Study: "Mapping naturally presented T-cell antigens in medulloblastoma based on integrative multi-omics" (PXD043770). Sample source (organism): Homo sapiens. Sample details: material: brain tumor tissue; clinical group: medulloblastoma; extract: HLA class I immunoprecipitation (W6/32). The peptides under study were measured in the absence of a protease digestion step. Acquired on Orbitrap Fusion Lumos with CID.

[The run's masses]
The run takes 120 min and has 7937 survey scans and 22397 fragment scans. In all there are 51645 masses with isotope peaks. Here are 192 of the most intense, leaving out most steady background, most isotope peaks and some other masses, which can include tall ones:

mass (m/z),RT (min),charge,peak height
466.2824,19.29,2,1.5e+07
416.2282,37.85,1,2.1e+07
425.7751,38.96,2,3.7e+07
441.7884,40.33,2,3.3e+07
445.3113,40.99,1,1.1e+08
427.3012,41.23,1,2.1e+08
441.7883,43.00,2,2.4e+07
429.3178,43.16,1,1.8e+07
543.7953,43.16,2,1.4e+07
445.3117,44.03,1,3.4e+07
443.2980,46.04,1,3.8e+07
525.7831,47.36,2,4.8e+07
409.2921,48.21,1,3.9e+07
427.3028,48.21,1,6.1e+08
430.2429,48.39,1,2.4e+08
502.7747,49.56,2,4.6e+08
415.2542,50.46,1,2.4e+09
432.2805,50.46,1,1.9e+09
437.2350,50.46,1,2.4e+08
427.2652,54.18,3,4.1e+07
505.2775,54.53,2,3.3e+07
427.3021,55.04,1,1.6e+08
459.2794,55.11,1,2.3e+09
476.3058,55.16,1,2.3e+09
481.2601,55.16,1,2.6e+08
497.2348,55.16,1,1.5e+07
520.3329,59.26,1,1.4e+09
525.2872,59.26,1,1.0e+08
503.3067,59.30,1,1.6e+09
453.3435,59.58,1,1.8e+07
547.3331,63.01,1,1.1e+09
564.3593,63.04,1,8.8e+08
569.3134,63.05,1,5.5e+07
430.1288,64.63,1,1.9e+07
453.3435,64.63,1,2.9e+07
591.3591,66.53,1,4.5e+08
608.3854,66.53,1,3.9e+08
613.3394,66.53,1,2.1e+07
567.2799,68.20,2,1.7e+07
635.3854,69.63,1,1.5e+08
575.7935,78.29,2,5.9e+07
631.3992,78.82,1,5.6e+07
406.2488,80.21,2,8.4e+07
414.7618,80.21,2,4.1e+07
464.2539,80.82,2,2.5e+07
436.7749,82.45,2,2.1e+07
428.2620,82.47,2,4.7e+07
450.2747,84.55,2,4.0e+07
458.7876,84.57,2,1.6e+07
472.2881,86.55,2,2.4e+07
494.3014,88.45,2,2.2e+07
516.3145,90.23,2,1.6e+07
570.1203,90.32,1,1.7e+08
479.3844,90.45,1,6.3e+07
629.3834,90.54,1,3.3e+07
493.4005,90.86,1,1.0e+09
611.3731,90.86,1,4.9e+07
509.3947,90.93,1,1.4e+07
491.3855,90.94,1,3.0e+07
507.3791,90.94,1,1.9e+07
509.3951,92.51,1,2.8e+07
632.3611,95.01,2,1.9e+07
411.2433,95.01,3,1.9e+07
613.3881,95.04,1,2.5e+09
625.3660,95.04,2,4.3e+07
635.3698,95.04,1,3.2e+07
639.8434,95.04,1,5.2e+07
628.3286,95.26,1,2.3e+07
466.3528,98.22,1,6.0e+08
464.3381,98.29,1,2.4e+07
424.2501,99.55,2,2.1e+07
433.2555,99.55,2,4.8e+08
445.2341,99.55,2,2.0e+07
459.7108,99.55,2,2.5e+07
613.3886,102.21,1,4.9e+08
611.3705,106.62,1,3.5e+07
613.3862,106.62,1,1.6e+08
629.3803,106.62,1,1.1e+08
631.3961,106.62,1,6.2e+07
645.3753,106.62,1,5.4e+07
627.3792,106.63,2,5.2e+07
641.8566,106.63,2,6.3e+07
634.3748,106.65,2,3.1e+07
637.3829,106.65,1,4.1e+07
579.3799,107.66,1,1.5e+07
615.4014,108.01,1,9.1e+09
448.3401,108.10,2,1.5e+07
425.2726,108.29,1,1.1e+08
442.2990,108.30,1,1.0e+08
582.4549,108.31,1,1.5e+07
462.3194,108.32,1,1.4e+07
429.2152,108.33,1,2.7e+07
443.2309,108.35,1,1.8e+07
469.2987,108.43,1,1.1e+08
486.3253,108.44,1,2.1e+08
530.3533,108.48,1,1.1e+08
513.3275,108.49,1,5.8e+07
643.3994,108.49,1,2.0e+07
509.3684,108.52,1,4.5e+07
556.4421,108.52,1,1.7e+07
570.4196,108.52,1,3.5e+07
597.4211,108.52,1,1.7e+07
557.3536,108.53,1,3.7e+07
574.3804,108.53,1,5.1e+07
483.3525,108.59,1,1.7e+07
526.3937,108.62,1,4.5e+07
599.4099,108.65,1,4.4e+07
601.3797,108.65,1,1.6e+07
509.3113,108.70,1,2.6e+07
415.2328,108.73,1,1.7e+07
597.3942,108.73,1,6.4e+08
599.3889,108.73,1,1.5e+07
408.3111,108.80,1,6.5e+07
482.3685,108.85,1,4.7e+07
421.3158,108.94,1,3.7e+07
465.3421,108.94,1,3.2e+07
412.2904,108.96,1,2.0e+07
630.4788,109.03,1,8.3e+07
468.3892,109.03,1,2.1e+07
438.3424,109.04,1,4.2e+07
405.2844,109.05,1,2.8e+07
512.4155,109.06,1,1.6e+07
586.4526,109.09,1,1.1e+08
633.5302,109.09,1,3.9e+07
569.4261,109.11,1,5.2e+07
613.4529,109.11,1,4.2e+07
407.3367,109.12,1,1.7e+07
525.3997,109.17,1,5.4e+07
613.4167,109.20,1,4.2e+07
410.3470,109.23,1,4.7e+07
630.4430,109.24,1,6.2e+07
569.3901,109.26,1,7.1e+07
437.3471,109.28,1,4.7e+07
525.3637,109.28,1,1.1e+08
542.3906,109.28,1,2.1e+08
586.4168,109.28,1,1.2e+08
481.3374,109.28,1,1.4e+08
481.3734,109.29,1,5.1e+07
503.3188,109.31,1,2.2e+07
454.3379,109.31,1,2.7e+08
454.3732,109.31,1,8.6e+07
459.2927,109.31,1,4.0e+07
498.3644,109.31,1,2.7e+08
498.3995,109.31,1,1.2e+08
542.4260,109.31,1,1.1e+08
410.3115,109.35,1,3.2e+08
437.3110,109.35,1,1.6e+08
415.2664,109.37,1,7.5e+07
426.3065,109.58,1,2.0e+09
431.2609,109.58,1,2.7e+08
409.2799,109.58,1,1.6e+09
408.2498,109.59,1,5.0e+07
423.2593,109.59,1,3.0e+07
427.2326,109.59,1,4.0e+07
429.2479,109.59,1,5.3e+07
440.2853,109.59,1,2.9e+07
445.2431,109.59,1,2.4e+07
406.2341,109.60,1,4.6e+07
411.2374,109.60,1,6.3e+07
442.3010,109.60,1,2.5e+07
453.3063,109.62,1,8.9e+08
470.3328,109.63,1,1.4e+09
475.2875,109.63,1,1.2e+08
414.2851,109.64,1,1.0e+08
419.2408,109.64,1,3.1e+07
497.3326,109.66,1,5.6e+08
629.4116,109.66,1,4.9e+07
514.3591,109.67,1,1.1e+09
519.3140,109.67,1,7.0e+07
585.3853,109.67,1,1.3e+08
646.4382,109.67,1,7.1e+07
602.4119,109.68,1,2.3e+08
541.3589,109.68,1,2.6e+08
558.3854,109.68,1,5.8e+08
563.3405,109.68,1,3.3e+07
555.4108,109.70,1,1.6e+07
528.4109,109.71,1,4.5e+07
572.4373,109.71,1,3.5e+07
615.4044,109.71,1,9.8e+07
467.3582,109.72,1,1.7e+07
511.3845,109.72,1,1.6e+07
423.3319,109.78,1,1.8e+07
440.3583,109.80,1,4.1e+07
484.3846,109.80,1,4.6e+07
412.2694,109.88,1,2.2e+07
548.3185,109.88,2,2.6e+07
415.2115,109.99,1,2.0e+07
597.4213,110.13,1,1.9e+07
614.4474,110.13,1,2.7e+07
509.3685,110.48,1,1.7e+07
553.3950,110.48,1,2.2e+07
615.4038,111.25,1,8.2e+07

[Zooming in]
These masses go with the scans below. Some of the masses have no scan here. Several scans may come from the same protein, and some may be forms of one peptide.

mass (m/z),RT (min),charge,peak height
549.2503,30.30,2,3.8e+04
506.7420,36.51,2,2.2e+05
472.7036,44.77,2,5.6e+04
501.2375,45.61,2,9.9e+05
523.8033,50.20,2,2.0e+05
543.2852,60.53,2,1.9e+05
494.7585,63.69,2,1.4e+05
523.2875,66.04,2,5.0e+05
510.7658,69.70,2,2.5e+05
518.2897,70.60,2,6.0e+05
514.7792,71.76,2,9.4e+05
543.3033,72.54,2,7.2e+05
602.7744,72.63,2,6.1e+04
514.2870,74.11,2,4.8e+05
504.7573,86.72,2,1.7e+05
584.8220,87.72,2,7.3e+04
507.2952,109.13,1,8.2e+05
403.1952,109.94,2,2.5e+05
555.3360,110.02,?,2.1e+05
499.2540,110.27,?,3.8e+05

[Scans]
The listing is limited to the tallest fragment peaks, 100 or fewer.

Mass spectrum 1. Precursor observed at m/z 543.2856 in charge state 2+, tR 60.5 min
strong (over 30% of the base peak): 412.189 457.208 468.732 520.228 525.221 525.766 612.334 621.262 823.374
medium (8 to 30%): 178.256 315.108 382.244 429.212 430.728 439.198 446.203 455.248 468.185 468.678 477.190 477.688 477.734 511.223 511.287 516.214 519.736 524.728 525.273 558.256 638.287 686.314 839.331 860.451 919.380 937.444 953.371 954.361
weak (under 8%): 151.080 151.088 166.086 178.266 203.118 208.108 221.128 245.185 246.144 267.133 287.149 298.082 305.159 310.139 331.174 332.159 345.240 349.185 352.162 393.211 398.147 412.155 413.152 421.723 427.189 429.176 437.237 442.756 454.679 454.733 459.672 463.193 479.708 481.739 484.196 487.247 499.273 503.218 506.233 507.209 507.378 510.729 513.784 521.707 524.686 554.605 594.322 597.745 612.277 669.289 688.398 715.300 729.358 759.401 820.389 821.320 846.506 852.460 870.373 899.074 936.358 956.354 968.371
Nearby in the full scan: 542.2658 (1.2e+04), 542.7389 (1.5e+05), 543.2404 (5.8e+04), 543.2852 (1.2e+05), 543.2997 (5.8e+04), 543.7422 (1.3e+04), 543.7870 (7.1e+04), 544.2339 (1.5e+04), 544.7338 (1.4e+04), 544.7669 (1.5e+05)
Possible peptides:
1) QPTFTEHLL | 99%
Source protein: Putative uncharacterized protein ANKRD13C-DT (ANKRD13C-DT, Q9XRX5)
Interpreted peaks:
m/z 612.334: y5
m/z 412.189: b7-H2O^2+
m/z 468.732: b8-H2O^2+
m/z 457.208: b4-NH3
m/z 823.374: b7-H2O
m/z 937.444: b8-NH3
m/z 511.287: y4
m/z 477.734: b8^2+
m/z 860.451: y7
m/z 558.256: b5-NH3
m/z 382.244: y3
m/z 430.728: y7^2+
m/z 686.314: b6-H2O
m/z 245.185: y2
m/z 759.401: y6
m/z 310.139: b3-NH3
m/z 421.723: y7-H2O^2+
m/z 208.108: b2-H2O
m/z 594.322: y5-H2O

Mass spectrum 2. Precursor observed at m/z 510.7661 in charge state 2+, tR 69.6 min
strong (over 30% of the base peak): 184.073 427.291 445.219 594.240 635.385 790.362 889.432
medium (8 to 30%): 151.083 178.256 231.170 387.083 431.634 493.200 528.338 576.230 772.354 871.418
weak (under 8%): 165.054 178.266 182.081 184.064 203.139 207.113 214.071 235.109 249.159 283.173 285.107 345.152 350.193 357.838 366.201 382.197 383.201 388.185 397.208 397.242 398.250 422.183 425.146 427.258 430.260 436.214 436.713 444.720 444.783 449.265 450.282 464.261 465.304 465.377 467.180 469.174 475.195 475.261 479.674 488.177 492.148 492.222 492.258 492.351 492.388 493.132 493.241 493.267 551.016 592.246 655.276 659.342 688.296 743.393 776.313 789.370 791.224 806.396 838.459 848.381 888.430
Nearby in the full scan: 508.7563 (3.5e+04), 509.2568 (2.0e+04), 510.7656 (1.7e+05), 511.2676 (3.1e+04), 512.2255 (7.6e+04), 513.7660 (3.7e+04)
Possible peptides:
1) FSEETPVVL | 99%
Source protein: Renin receptor (ATP6AP2, O75787)
Interpreted peaks:
m/z 889.432: b8
m/z 427.291: y4
m/z 594.240: b5
m/z 790.362: b7
m/z 231.170: y2
m/z 576.230: b5-H2O
m/z 871.418: b8-H2O
m/z 528.338: y5
m/z 772.354: b7-H2O
m/z 235.109: b2
m/z 397.242: internal-TPVV
m/z 207.113: a2

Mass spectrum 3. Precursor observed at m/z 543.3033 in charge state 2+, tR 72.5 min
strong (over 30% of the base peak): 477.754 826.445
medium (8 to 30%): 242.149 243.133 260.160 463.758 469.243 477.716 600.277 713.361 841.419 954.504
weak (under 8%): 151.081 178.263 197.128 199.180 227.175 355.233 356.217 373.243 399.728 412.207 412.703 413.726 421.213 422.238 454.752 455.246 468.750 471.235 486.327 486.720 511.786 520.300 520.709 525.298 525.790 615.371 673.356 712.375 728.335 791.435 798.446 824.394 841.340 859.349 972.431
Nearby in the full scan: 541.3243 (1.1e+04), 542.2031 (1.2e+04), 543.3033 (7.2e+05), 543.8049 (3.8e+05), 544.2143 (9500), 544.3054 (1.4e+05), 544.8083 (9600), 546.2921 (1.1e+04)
Possible peptides:
1) YGHLELIQL | 99%
Source protein: Beta-glucuronidase (GUSB, P08236)
Interpreted peaks:
m/z 477.754: b8^2+
m/z 826.445: b7
m/z 242.149: y2-H2O
m/z 954.504: b8
m/z 713.361: b6
m/z 260.160: y2
m/z 243.133: y2-NH3
m/z 600.277: b5
m/z 469.243: b8-NH3^2+
m/z 413.726: b7^2+
m/z 468.750: b8-H2O^2+
m/z 373.243: y3
m/z 486.327: y4
m/z 471.235: b4
m/z 615.371: y5
m/z 355.233: y3-H2O
m/z 356.217: y3-NH3
m/z 227.175: internal-LI
m/z 798.446: a7
m/z 199.180: internal-LI-CO

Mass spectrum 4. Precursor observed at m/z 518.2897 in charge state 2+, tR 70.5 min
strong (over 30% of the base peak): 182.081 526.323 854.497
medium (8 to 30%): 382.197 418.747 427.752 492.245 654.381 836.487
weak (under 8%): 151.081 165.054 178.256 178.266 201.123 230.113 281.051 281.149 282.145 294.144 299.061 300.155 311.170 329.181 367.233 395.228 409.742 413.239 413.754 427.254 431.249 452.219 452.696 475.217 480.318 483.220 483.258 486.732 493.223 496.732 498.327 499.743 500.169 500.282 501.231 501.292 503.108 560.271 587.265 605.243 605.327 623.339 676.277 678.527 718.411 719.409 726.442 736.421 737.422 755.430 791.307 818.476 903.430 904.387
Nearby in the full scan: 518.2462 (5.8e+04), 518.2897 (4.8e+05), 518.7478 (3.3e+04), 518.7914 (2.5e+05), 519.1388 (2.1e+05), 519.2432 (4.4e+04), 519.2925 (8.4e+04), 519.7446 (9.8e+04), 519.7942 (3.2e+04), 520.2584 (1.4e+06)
Possible peptides:
1) EAVLIQTVY | 99%
Source protein: Basement membrane-specific heparan sulfate proteoglycan core protein (HSPG2, P98160)
Interpreted peaks:
m/z 854.497: b8
m/z 182.081: y1
m/z 526.323: b5
m/z 654.381: b6
m/z 382.197: y3
m/z 492.245: y4-H2O
m/z 836.487: b8-H2O
m/z 413.239: b4
m/z 395.228: b4-H2O
m/z 623.339: y5
m/z 498.327: a5
m/z 755.430: b7
m/z 281.149: y2
m/z 230.113: internal-QT
m/z 201.123: internal-TV
m/z 329.181: internal-QTV
m/z 737.422: b7-H2O
m/z 605.327: y5-H2O
m/z 736.421: y6
m/z 282.145: b3-H2O
m/z 311.170: internal-QTV-H2O
m/z 718.411: y6-H2O
m/z 300.155: b3

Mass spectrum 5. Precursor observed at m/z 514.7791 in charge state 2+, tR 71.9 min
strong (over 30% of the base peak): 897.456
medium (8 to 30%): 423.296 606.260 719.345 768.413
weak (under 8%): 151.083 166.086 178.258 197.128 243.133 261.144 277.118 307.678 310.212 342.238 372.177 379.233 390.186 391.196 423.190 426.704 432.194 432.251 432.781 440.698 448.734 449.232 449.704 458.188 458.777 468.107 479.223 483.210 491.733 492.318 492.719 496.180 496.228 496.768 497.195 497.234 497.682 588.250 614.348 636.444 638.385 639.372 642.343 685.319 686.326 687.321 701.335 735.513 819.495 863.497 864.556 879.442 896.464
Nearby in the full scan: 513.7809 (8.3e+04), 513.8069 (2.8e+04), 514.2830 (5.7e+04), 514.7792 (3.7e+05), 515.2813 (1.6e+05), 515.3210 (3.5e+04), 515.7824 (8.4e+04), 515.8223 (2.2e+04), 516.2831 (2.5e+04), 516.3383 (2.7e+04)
Possible peptides:
1) VPILSEEEL | 98%
Source protein: Caprin-1 (CAPRIN1, Q14444)
Interpreted peaks:
m/z 897.456: b8
m/z 768.413: b7
m/z 423.296: b4
m/z 719.345: y6
m/z 606.260: y5
m/z 243.133: y2-H2O
m/z 310.212: b3
m/z 639.372: b6
m/z 492.318: b5-H2O
m/z 588.250: y5-H2O
m/z 261.144: y2
m/z 390.186: y3
m/z 879.442: b8-H2O
m/z 372.177: y3-H2O
m/z 701.335: y6-H2O
m/z 197.128: b2
Apparently also in the isolation window: LPAKILVEF, charge 2, m/z 515.32; its peaks: y1 166.086, b6 636.444, b7 735.513, y7 819.495, b8 864.556

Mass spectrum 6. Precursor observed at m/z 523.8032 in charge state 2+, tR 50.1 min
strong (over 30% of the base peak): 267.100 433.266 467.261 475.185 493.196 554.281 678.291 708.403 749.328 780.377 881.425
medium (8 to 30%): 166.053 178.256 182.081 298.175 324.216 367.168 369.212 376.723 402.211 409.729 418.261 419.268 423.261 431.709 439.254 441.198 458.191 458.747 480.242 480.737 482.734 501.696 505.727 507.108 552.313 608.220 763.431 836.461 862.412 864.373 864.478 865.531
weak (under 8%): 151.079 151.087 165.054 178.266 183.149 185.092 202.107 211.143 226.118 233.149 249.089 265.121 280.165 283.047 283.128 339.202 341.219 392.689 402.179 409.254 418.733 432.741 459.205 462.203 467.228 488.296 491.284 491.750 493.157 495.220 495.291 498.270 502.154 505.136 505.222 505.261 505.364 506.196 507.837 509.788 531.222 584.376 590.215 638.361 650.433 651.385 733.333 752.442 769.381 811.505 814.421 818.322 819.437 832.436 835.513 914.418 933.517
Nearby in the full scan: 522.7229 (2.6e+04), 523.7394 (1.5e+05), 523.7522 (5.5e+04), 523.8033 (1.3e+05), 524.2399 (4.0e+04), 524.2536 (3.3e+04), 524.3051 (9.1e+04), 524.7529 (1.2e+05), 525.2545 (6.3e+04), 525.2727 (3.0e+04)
Possible peptides:
1) LPQGVRTIY | 99%
Source protein: Serine/threonine-protein kinase DCLK1 (DCLK1, O15075) (or a close relative)
Interpreted peaks:
m/z 467.261: y8^2+
m/z 433.266: b8^2+
m/z 708.403: y6
m/z 836.461: y7
m/z 409.729: y7-H2O^2+
m/z 182.081: y1
m/z 376.723: b7^2+
m/z 865.531: b8
m/z 552.313: y4
m/z 458.747: y8-NH3^2+
m/z 418.733: y7^2+
m/z 211.143: b2
m/z 183.149: a2
m/z 819.437: y7-NH3
m/z 752.442: b7
m/z 495.291: b5
m/z 933.517: y8
m/z 339.202: b3
Apparently also in the isolation window: LPEVDPETM(+15.99), charge 2, m/z 523.74; its peaks: y1 166.053, y2 267.100, b4 439.254, y4 493.196, b5 554.281, y5 608.220, b7 780.377, b8 881.425

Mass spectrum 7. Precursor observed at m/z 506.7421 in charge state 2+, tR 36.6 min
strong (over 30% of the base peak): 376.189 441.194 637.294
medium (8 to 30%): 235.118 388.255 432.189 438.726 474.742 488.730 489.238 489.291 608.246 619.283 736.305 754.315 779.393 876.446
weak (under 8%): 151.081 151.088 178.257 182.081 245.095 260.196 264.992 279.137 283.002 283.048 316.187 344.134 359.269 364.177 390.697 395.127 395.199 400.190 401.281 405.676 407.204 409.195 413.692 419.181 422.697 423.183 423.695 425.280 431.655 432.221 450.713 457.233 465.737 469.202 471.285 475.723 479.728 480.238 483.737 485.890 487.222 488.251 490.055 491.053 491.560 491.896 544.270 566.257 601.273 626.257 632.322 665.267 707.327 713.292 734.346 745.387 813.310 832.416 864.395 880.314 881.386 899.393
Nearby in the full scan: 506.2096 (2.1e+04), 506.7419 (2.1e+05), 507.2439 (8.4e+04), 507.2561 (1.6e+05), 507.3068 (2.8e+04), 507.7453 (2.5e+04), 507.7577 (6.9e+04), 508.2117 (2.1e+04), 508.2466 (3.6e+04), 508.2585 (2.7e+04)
Possible peptides:
1) APHTTEPM(+15.99)L | 99%
Source protein: Transcription factor p65 (RELA, Q04206)
Interpreted peaks:
m/z 441.194: b8^2+
m/z 376.189: y3
m/z 637.294: b6
m/z 432.189: b8-H2O^2+
m/z 474.742: precursor-CH4SO^2+
m/z 619.283: b6-H2O
m/z 881.386: b8
m/z 469.202: internal-HTTE
m/z 390.697: y7-CH4SO^2+
m/z 245.095: internal-PM(+15.99)
m/z 413.692: y7-H2O^2+
m/z 487.222: y4-H2O
m/z 279.137: y2
m/z 151.088: b2-H2O
m/z 566.257: internal-PHTTE
m/z 407.204: b4
m/z 422.697: y7^2+
m/z 734.346: b7
m/z 707.327: y6
Apparently also in the isolation window: HPFEDGAKL, charge 2, m/z 507.26; its peaks: b2 235.118, y2 260.196, y4 388.255, b5 626.257, y6 632.322, b7 754.315, y7 779.393, y8 876.446

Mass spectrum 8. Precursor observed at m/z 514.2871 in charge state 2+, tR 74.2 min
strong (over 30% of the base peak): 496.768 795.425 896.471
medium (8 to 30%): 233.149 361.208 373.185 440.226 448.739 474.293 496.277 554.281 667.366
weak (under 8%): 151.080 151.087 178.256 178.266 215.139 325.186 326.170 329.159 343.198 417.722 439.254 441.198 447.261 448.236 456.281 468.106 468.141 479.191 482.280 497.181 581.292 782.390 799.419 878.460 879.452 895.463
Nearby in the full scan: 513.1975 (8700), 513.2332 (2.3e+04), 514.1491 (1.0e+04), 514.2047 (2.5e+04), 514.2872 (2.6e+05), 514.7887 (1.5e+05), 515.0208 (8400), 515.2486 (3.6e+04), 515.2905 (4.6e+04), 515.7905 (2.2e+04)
Possible peptides:
1) IPDEVLQTL | 85%
2) DPLVELQTL | 10%
The evidence is split between these peptides.
Source protein: Zinc finger protein 148 (ZNF148, Q9UQR1)
Interpreted peaks (top candidate):
m/z 795.425: b7
m/z 896.471: b8
m/z 667.366: b6
m/z 554.281: b5
m/z 233.149: y2
m/z 361.208: y3
m/z 474.293: y4
m/z 326.170: b3
m/z 456.281: y4-H2O
m/z 343.198: y3-H2O
m/z 799.419: y7-H2O
m/z 879.452: b8-NH3
m/z 878.460: b8-H2O
m/z 215.139: y2-H2O
m/z 441.198: internal-PDEV

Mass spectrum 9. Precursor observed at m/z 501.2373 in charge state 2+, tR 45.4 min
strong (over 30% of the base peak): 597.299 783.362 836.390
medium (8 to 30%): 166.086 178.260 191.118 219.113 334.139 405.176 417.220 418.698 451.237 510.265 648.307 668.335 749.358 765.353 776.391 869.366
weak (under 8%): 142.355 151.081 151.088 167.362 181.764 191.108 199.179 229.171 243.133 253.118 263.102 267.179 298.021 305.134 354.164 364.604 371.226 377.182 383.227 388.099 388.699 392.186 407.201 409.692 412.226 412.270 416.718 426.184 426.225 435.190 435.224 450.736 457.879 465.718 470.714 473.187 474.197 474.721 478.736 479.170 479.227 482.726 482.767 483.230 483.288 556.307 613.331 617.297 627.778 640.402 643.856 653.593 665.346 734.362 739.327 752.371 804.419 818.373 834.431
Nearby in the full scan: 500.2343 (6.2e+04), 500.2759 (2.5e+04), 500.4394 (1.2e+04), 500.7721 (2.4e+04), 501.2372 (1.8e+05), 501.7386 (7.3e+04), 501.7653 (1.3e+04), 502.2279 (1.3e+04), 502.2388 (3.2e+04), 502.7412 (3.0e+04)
Possible peptides:
1) AFDASRTSF | 99%
Source protein: Numb-like protein (NUMBL, Q9Y6R0)
Interpreted peaks:
m/z 783.362: y7
m/z 836.390: b8
m/z 597.299: y5
m/z 668.335: y6
m/z 191.118: a2
m/z 334.139: b3
m/z 749.358: b7
m/z 219.113: b2
m/z 405.176: b4
m/z 510.265: y4
m/z 166.086: y1
m/z 648.307: b6
m/z 765.353: y7-H2O
m/z 418.698: b8^2+
m/z 253.118: y2
m/z 465.718: y8^2+
m/z 409.692: b8-H2O^2+
m/z 354.164: y3
m/z 377.182: a4
m/z 474.197: b5-H2O
m/z 263.102: internal-FD
m/z 818.373: b8-H2O
m/z 392.186: y7^2+

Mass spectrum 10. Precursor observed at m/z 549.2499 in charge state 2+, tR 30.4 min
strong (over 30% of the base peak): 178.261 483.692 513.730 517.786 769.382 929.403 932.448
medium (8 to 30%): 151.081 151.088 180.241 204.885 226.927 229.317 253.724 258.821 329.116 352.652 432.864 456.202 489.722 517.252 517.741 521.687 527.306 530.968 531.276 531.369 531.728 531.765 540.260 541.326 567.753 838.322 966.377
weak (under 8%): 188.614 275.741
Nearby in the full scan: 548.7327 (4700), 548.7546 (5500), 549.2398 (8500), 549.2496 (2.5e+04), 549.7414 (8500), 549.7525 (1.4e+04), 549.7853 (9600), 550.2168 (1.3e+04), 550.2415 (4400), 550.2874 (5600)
Possible peptides:
1) APSEERVYM(+15.99) | 99%
Source protein: Renin receptor (ATP6AP2, O75787)
Interpreted peaks:
m/z 513.730: y8^2+
m/z 929.403: y7
m/z 932.448: b8
m/z 769.382: b7
m/z 329.116: y2
m/z 151.088: b2-H2O
m/z 456.202: y7-H2O^2+
m/z 517.252: precursor-CH4SO^2+

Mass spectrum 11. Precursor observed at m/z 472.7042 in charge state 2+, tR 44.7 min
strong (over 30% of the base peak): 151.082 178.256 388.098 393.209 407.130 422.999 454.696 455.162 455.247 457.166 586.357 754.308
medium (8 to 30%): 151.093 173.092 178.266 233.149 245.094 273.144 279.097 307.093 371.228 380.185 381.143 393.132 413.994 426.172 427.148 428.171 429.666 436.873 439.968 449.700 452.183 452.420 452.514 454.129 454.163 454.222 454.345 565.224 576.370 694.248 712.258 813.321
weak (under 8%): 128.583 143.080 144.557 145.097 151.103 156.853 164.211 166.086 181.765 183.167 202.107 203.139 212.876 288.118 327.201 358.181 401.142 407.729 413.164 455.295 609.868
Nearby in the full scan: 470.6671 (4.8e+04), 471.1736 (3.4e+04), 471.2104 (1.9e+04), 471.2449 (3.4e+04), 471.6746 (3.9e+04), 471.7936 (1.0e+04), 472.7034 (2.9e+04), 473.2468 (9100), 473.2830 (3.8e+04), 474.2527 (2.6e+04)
Possible peptides:
1) TADGGYM(+15.99)TL | 99%
Source protein: Low affinity immunoglobulin gamma Fc region receptor II-a (FCGR2A, P12318) (or a close relative)
Interpreted peaks:
m/z 754.308: y7-H2O
m/z 173.092: b2
m/z 380.185: y3
m/z 712.258: b7
m/z 565.224: b6
m/z 694.248: b7-H2O
m/z 233.149: y2
m/z 145.097: a2
m/z 288.118: b3

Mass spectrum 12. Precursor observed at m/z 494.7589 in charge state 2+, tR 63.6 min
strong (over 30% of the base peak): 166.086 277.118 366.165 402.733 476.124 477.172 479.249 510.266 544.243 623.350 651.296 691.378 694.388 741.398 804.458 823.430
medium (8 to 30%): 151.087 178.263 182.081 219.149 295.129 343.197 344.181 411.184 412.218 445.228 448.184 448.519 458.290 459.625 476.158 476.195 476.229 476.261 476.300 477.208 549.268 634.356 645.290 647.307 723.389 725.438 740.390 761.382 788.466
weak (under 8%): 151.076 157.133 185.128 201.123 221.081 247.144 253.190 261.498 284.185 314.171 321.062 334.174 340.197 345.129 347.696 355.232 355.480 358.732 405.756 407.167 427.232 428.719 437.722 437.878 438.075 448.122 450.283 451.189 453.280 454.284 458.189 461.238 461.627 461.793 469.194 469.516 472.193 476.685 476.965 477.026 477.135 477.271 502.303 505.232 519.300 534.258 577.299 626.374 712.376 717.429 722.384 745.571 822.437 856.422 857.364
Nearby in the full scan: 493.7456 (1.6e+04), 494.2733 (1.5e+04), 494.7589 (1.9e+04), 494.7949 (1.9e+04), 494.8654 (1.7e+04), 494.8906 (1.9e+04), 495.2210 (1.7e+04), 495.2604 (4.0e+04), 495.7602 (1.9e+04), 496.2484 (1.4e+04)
Possible peptides:
1) VQPGQLAEF | 99%
Source protein: Basement membrane-specific heparan sulfate proteoglycan core protein (HSPG2, P98160)
Interpreted peaks:
m/z 823.430: b8
m/z 510.266: b5
m/z 479.249: y4
m/z 694.388: b7
m/z 623.350: b6
m/z 277.118: y2-H2O
m/z 366.165: y3
m/z 166.086: y1
m/z 647.307: y6-NH3
m/z 295.129: y2
m/z 761.382: y7
m/z 461.238: y4-H2O
m/z 314.171: internal-LAE
Apparently also in the isolation window: VFDTAIAHL, charge 2, m/z 493.77; its peaks: b2 247.144, y3 340.197, y4 453.280, b5 534.258, y7 740.390

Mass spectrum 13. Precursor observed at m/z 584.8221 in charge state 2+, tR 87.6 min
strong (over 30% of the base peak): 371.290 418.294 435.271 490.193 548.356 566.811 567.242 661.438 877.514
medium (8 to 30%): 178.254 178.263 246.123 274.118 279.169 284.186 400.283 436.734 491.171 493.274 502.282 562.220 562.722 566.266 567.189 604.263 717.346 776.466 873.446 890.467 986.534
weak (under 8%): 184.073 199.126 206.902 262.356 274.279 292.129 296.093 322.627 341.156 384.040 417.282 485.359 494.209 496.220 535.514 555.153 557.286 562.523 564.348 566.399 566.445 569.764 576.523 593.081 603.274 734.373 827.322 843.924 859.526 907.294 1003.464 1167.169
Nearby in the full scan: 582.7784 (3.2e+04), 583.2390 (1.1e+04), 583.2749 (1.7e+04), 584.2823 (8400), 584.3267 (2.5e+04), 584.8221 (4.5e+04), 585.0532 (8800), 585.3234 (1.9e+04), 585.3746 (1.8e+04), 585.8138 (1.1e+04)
Possible peptides:
1) QYTDLLRLF | 99%
Source protein: Serine/threonine-protein phosphatase PP1-beta catalytic subunit (PPP1CB, P62140)
Interpreted peaks:
m/z 435.271: y3
m/z 661.438: y5
m/z 548.356: y4
m/z 877.514: y7
m/z 490.193: b4-H2O
m/z 986.534: b8-NH3
m/z 491.171: b4-NH3
m/z 604.263: b5-NH3
m/z 873.446: b7-NH3
m/z 717.346: b6-NH3
m/z 279.169: y2
m/z 776.466: y6
m/z 502.282: b8^2+
m/z 274.118: b2-H2O
m/z 493.274: b8-H2O^2+
m/z 436.734: b7-H2O^2+
m/z 890.467: b7
m/z 603.274: b5-H2O
m/z 292.129: b2
m/z 734.373: b6

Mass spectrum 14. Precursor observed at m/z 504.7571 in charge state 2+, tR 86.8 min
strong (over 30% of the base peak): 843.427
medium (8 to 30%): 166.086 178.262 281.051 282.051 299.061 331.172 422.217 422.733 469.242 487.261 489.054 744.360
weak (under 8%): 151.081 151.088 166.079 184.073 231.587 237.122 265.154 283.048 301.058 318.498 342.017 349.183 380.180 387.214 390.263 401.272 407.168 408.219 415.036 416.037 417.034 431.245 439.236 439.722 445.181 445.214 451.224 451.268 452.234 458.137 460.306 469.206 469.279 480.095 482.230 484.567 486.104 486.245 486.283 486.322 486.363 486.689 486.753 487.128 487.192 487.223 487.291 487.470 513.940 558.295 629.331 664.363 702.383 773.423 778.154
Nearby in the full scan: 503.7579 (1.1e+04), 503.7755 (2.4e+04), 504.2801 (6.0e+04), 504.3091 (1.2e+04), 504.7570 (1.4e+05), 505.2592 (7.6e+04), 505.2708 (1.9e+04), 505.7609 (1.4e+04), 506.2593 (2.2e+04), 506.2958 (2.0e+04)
Possible peptides:
1) M(+15.99)PSILADVF | 99%
Source protein: THO complex subunit 2 (THOC2, Q8NI27)
Interpreted peaks:
m/z 843.427: b8
m/z 166.086: y1
m/z 744.360: b7
m/z 558.295: b5
m/z 629.331: b6
m/z 380.180: y3
m/z 265.154: y2
m/z 445.214: b4

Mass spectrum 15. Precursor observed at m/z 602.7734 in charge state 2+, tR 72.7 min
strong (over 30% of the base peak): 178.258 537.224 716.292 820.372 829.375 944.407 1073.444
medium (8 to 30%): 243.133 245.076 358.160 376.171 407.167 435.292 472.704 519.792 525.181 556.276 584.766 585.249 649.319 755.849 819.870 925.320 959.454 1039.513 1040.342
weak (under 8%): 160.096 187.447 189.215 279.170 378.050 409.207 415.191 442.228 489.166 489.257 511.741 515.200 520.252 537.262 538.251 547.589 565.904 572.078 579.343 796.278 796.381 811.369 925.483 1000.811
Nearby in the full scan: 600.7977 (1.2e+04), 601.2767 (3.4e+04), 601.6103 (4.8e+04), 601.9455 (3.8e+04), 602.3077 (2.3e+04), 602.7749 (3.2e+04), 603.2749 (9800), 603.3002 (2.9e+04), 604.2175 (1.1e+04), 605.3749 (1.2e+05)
Possible peptides:
1) M(+15.99)PDEINIDEL | 95%
Source protein: Protein phosphatase 1 regulatory subunit 14A (PPP1R14A, Q96A00)
Interpreted peaks:
m/z 829.375: b7
m/z 1073.444: b9
m/z 944.407: b8
m/z 716.292: b6
m/z 376.171: y3
m/z 358.160: y3-H2O
m/z 243.133: y2-H2O
m/z 811.369: b7-H2O
m/z 538.251: b5-CH4SO
m/z 489.257: y4
m/z 489.166: b4

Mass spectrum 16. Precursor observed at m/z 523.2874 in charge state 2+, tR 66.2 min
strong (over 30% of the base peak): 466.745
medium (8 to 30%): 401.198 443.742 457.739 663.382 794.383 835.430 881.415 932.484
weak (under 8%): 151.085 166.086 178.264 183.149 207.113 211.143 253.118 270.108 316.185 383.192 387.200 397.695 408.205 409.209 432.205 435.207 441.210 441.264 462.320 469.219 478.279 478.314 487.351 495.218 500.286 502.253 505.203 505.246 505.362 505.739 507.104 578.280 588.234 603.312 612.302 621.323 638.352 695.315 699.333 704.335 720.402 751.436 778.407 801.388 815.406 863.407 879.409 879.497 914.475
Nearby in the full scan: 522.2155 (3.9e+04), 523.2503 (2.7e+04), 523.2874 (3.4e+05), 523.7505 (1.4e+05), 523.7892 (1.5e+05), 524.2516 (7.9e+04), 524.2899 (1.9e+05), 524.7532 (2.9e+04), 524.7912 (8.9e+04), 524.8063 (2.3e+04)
Possible peptides:
1) LPGDFREVL | 99%
Source protein: Neuronal pentraxin-2 (NPTX2, P47972)
Interpreted peaks:
m/z 466.745: y8^2+
m/z 835.430: y7
m/z 457.739: b8^2+
m/z 663.382: y5
m/z 932.484: y8
m/z 383.192: b4
m/z 914.475: b8
m/z 270.108: internal-PGD
m/z 183.149: a2
m/z 211.143: b2
m/z 778.407: y6
m/z 815.406: b7
m/z 409.209: y7-H2O^2+
m/z 408.205: b7^2+
Apparently also in the isolation window: HPSFPEVSF, charge 2, m/z 523.75; its peaks: y1 166.086, y2 253.118, b4 469.219, y5 578.280, b6 695.315, b7 794.383, b8 881.415

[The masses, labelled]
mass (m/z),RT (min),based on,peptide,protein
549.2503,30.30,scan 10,APSEERVYM(+15.99),ATP6AP2
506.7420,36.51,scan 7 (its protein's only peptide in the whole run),APHTTEPM(+15.99)L,RELA (rests on one peptide)
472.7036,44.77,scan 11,TADGGYM(+15.99)TL,FCGR2A (or a close relative)
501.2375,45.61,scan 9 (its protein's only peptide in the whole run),AFDASRTSF,NUMBL (rests on one peptide)
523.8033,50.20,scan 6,LPQGVRTIY,DCLK1 (or a close relative)
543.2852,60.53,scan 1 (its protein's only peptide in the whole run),QPTFTEHLL,ANKRD13C-DT (rests on one peptide)
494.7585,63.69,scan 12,VQPGQLAEF,HSPG2
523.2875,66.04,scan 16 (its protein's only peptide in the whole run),LPGDFREVL,NPTX2 (rests on one peptide)
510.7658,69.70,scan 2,FSEETPVVL,ATP6AP2
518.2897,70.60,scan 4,EAVLIQTVY,HSPG2
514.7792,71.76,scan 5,VPILSEEEL,CAPRIN1
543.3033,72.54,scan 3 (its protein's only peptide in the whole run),YGHLELIQL,GUSB (rests on one peptide)
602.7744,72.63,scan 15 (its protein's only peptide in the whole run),M(+15.99)PDEINIDEL,PPP1R14A (rests on one peptide)
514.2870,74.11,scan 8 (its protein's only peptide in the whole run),IPDEVLQTL,ZNF148 (rests on one peptide)
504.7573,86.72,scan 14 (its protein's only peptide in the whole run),M(+15.99)PSILADVF,THOC2 (rests on one peptide)
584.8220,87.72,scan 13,QYTDLLRLF,PPP1CB
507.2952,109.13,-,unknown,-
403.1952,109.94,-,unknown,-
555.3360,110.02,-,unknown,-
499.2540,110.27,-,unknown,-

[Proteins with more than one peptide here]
- Scans 2 and 10: 2 peptides of Renin receptor (ATP6AP2, O75787). These scans cover residues 117-125 and 128-136 of its 350 residues.
- Scans 4 and 12: 2 peptides of Basement membrane-specific heparan sulfate proteoglycan core protein (HSPG2, P98160). These scans cover residues 690-698 and 1877-1885 of its 4391 residues.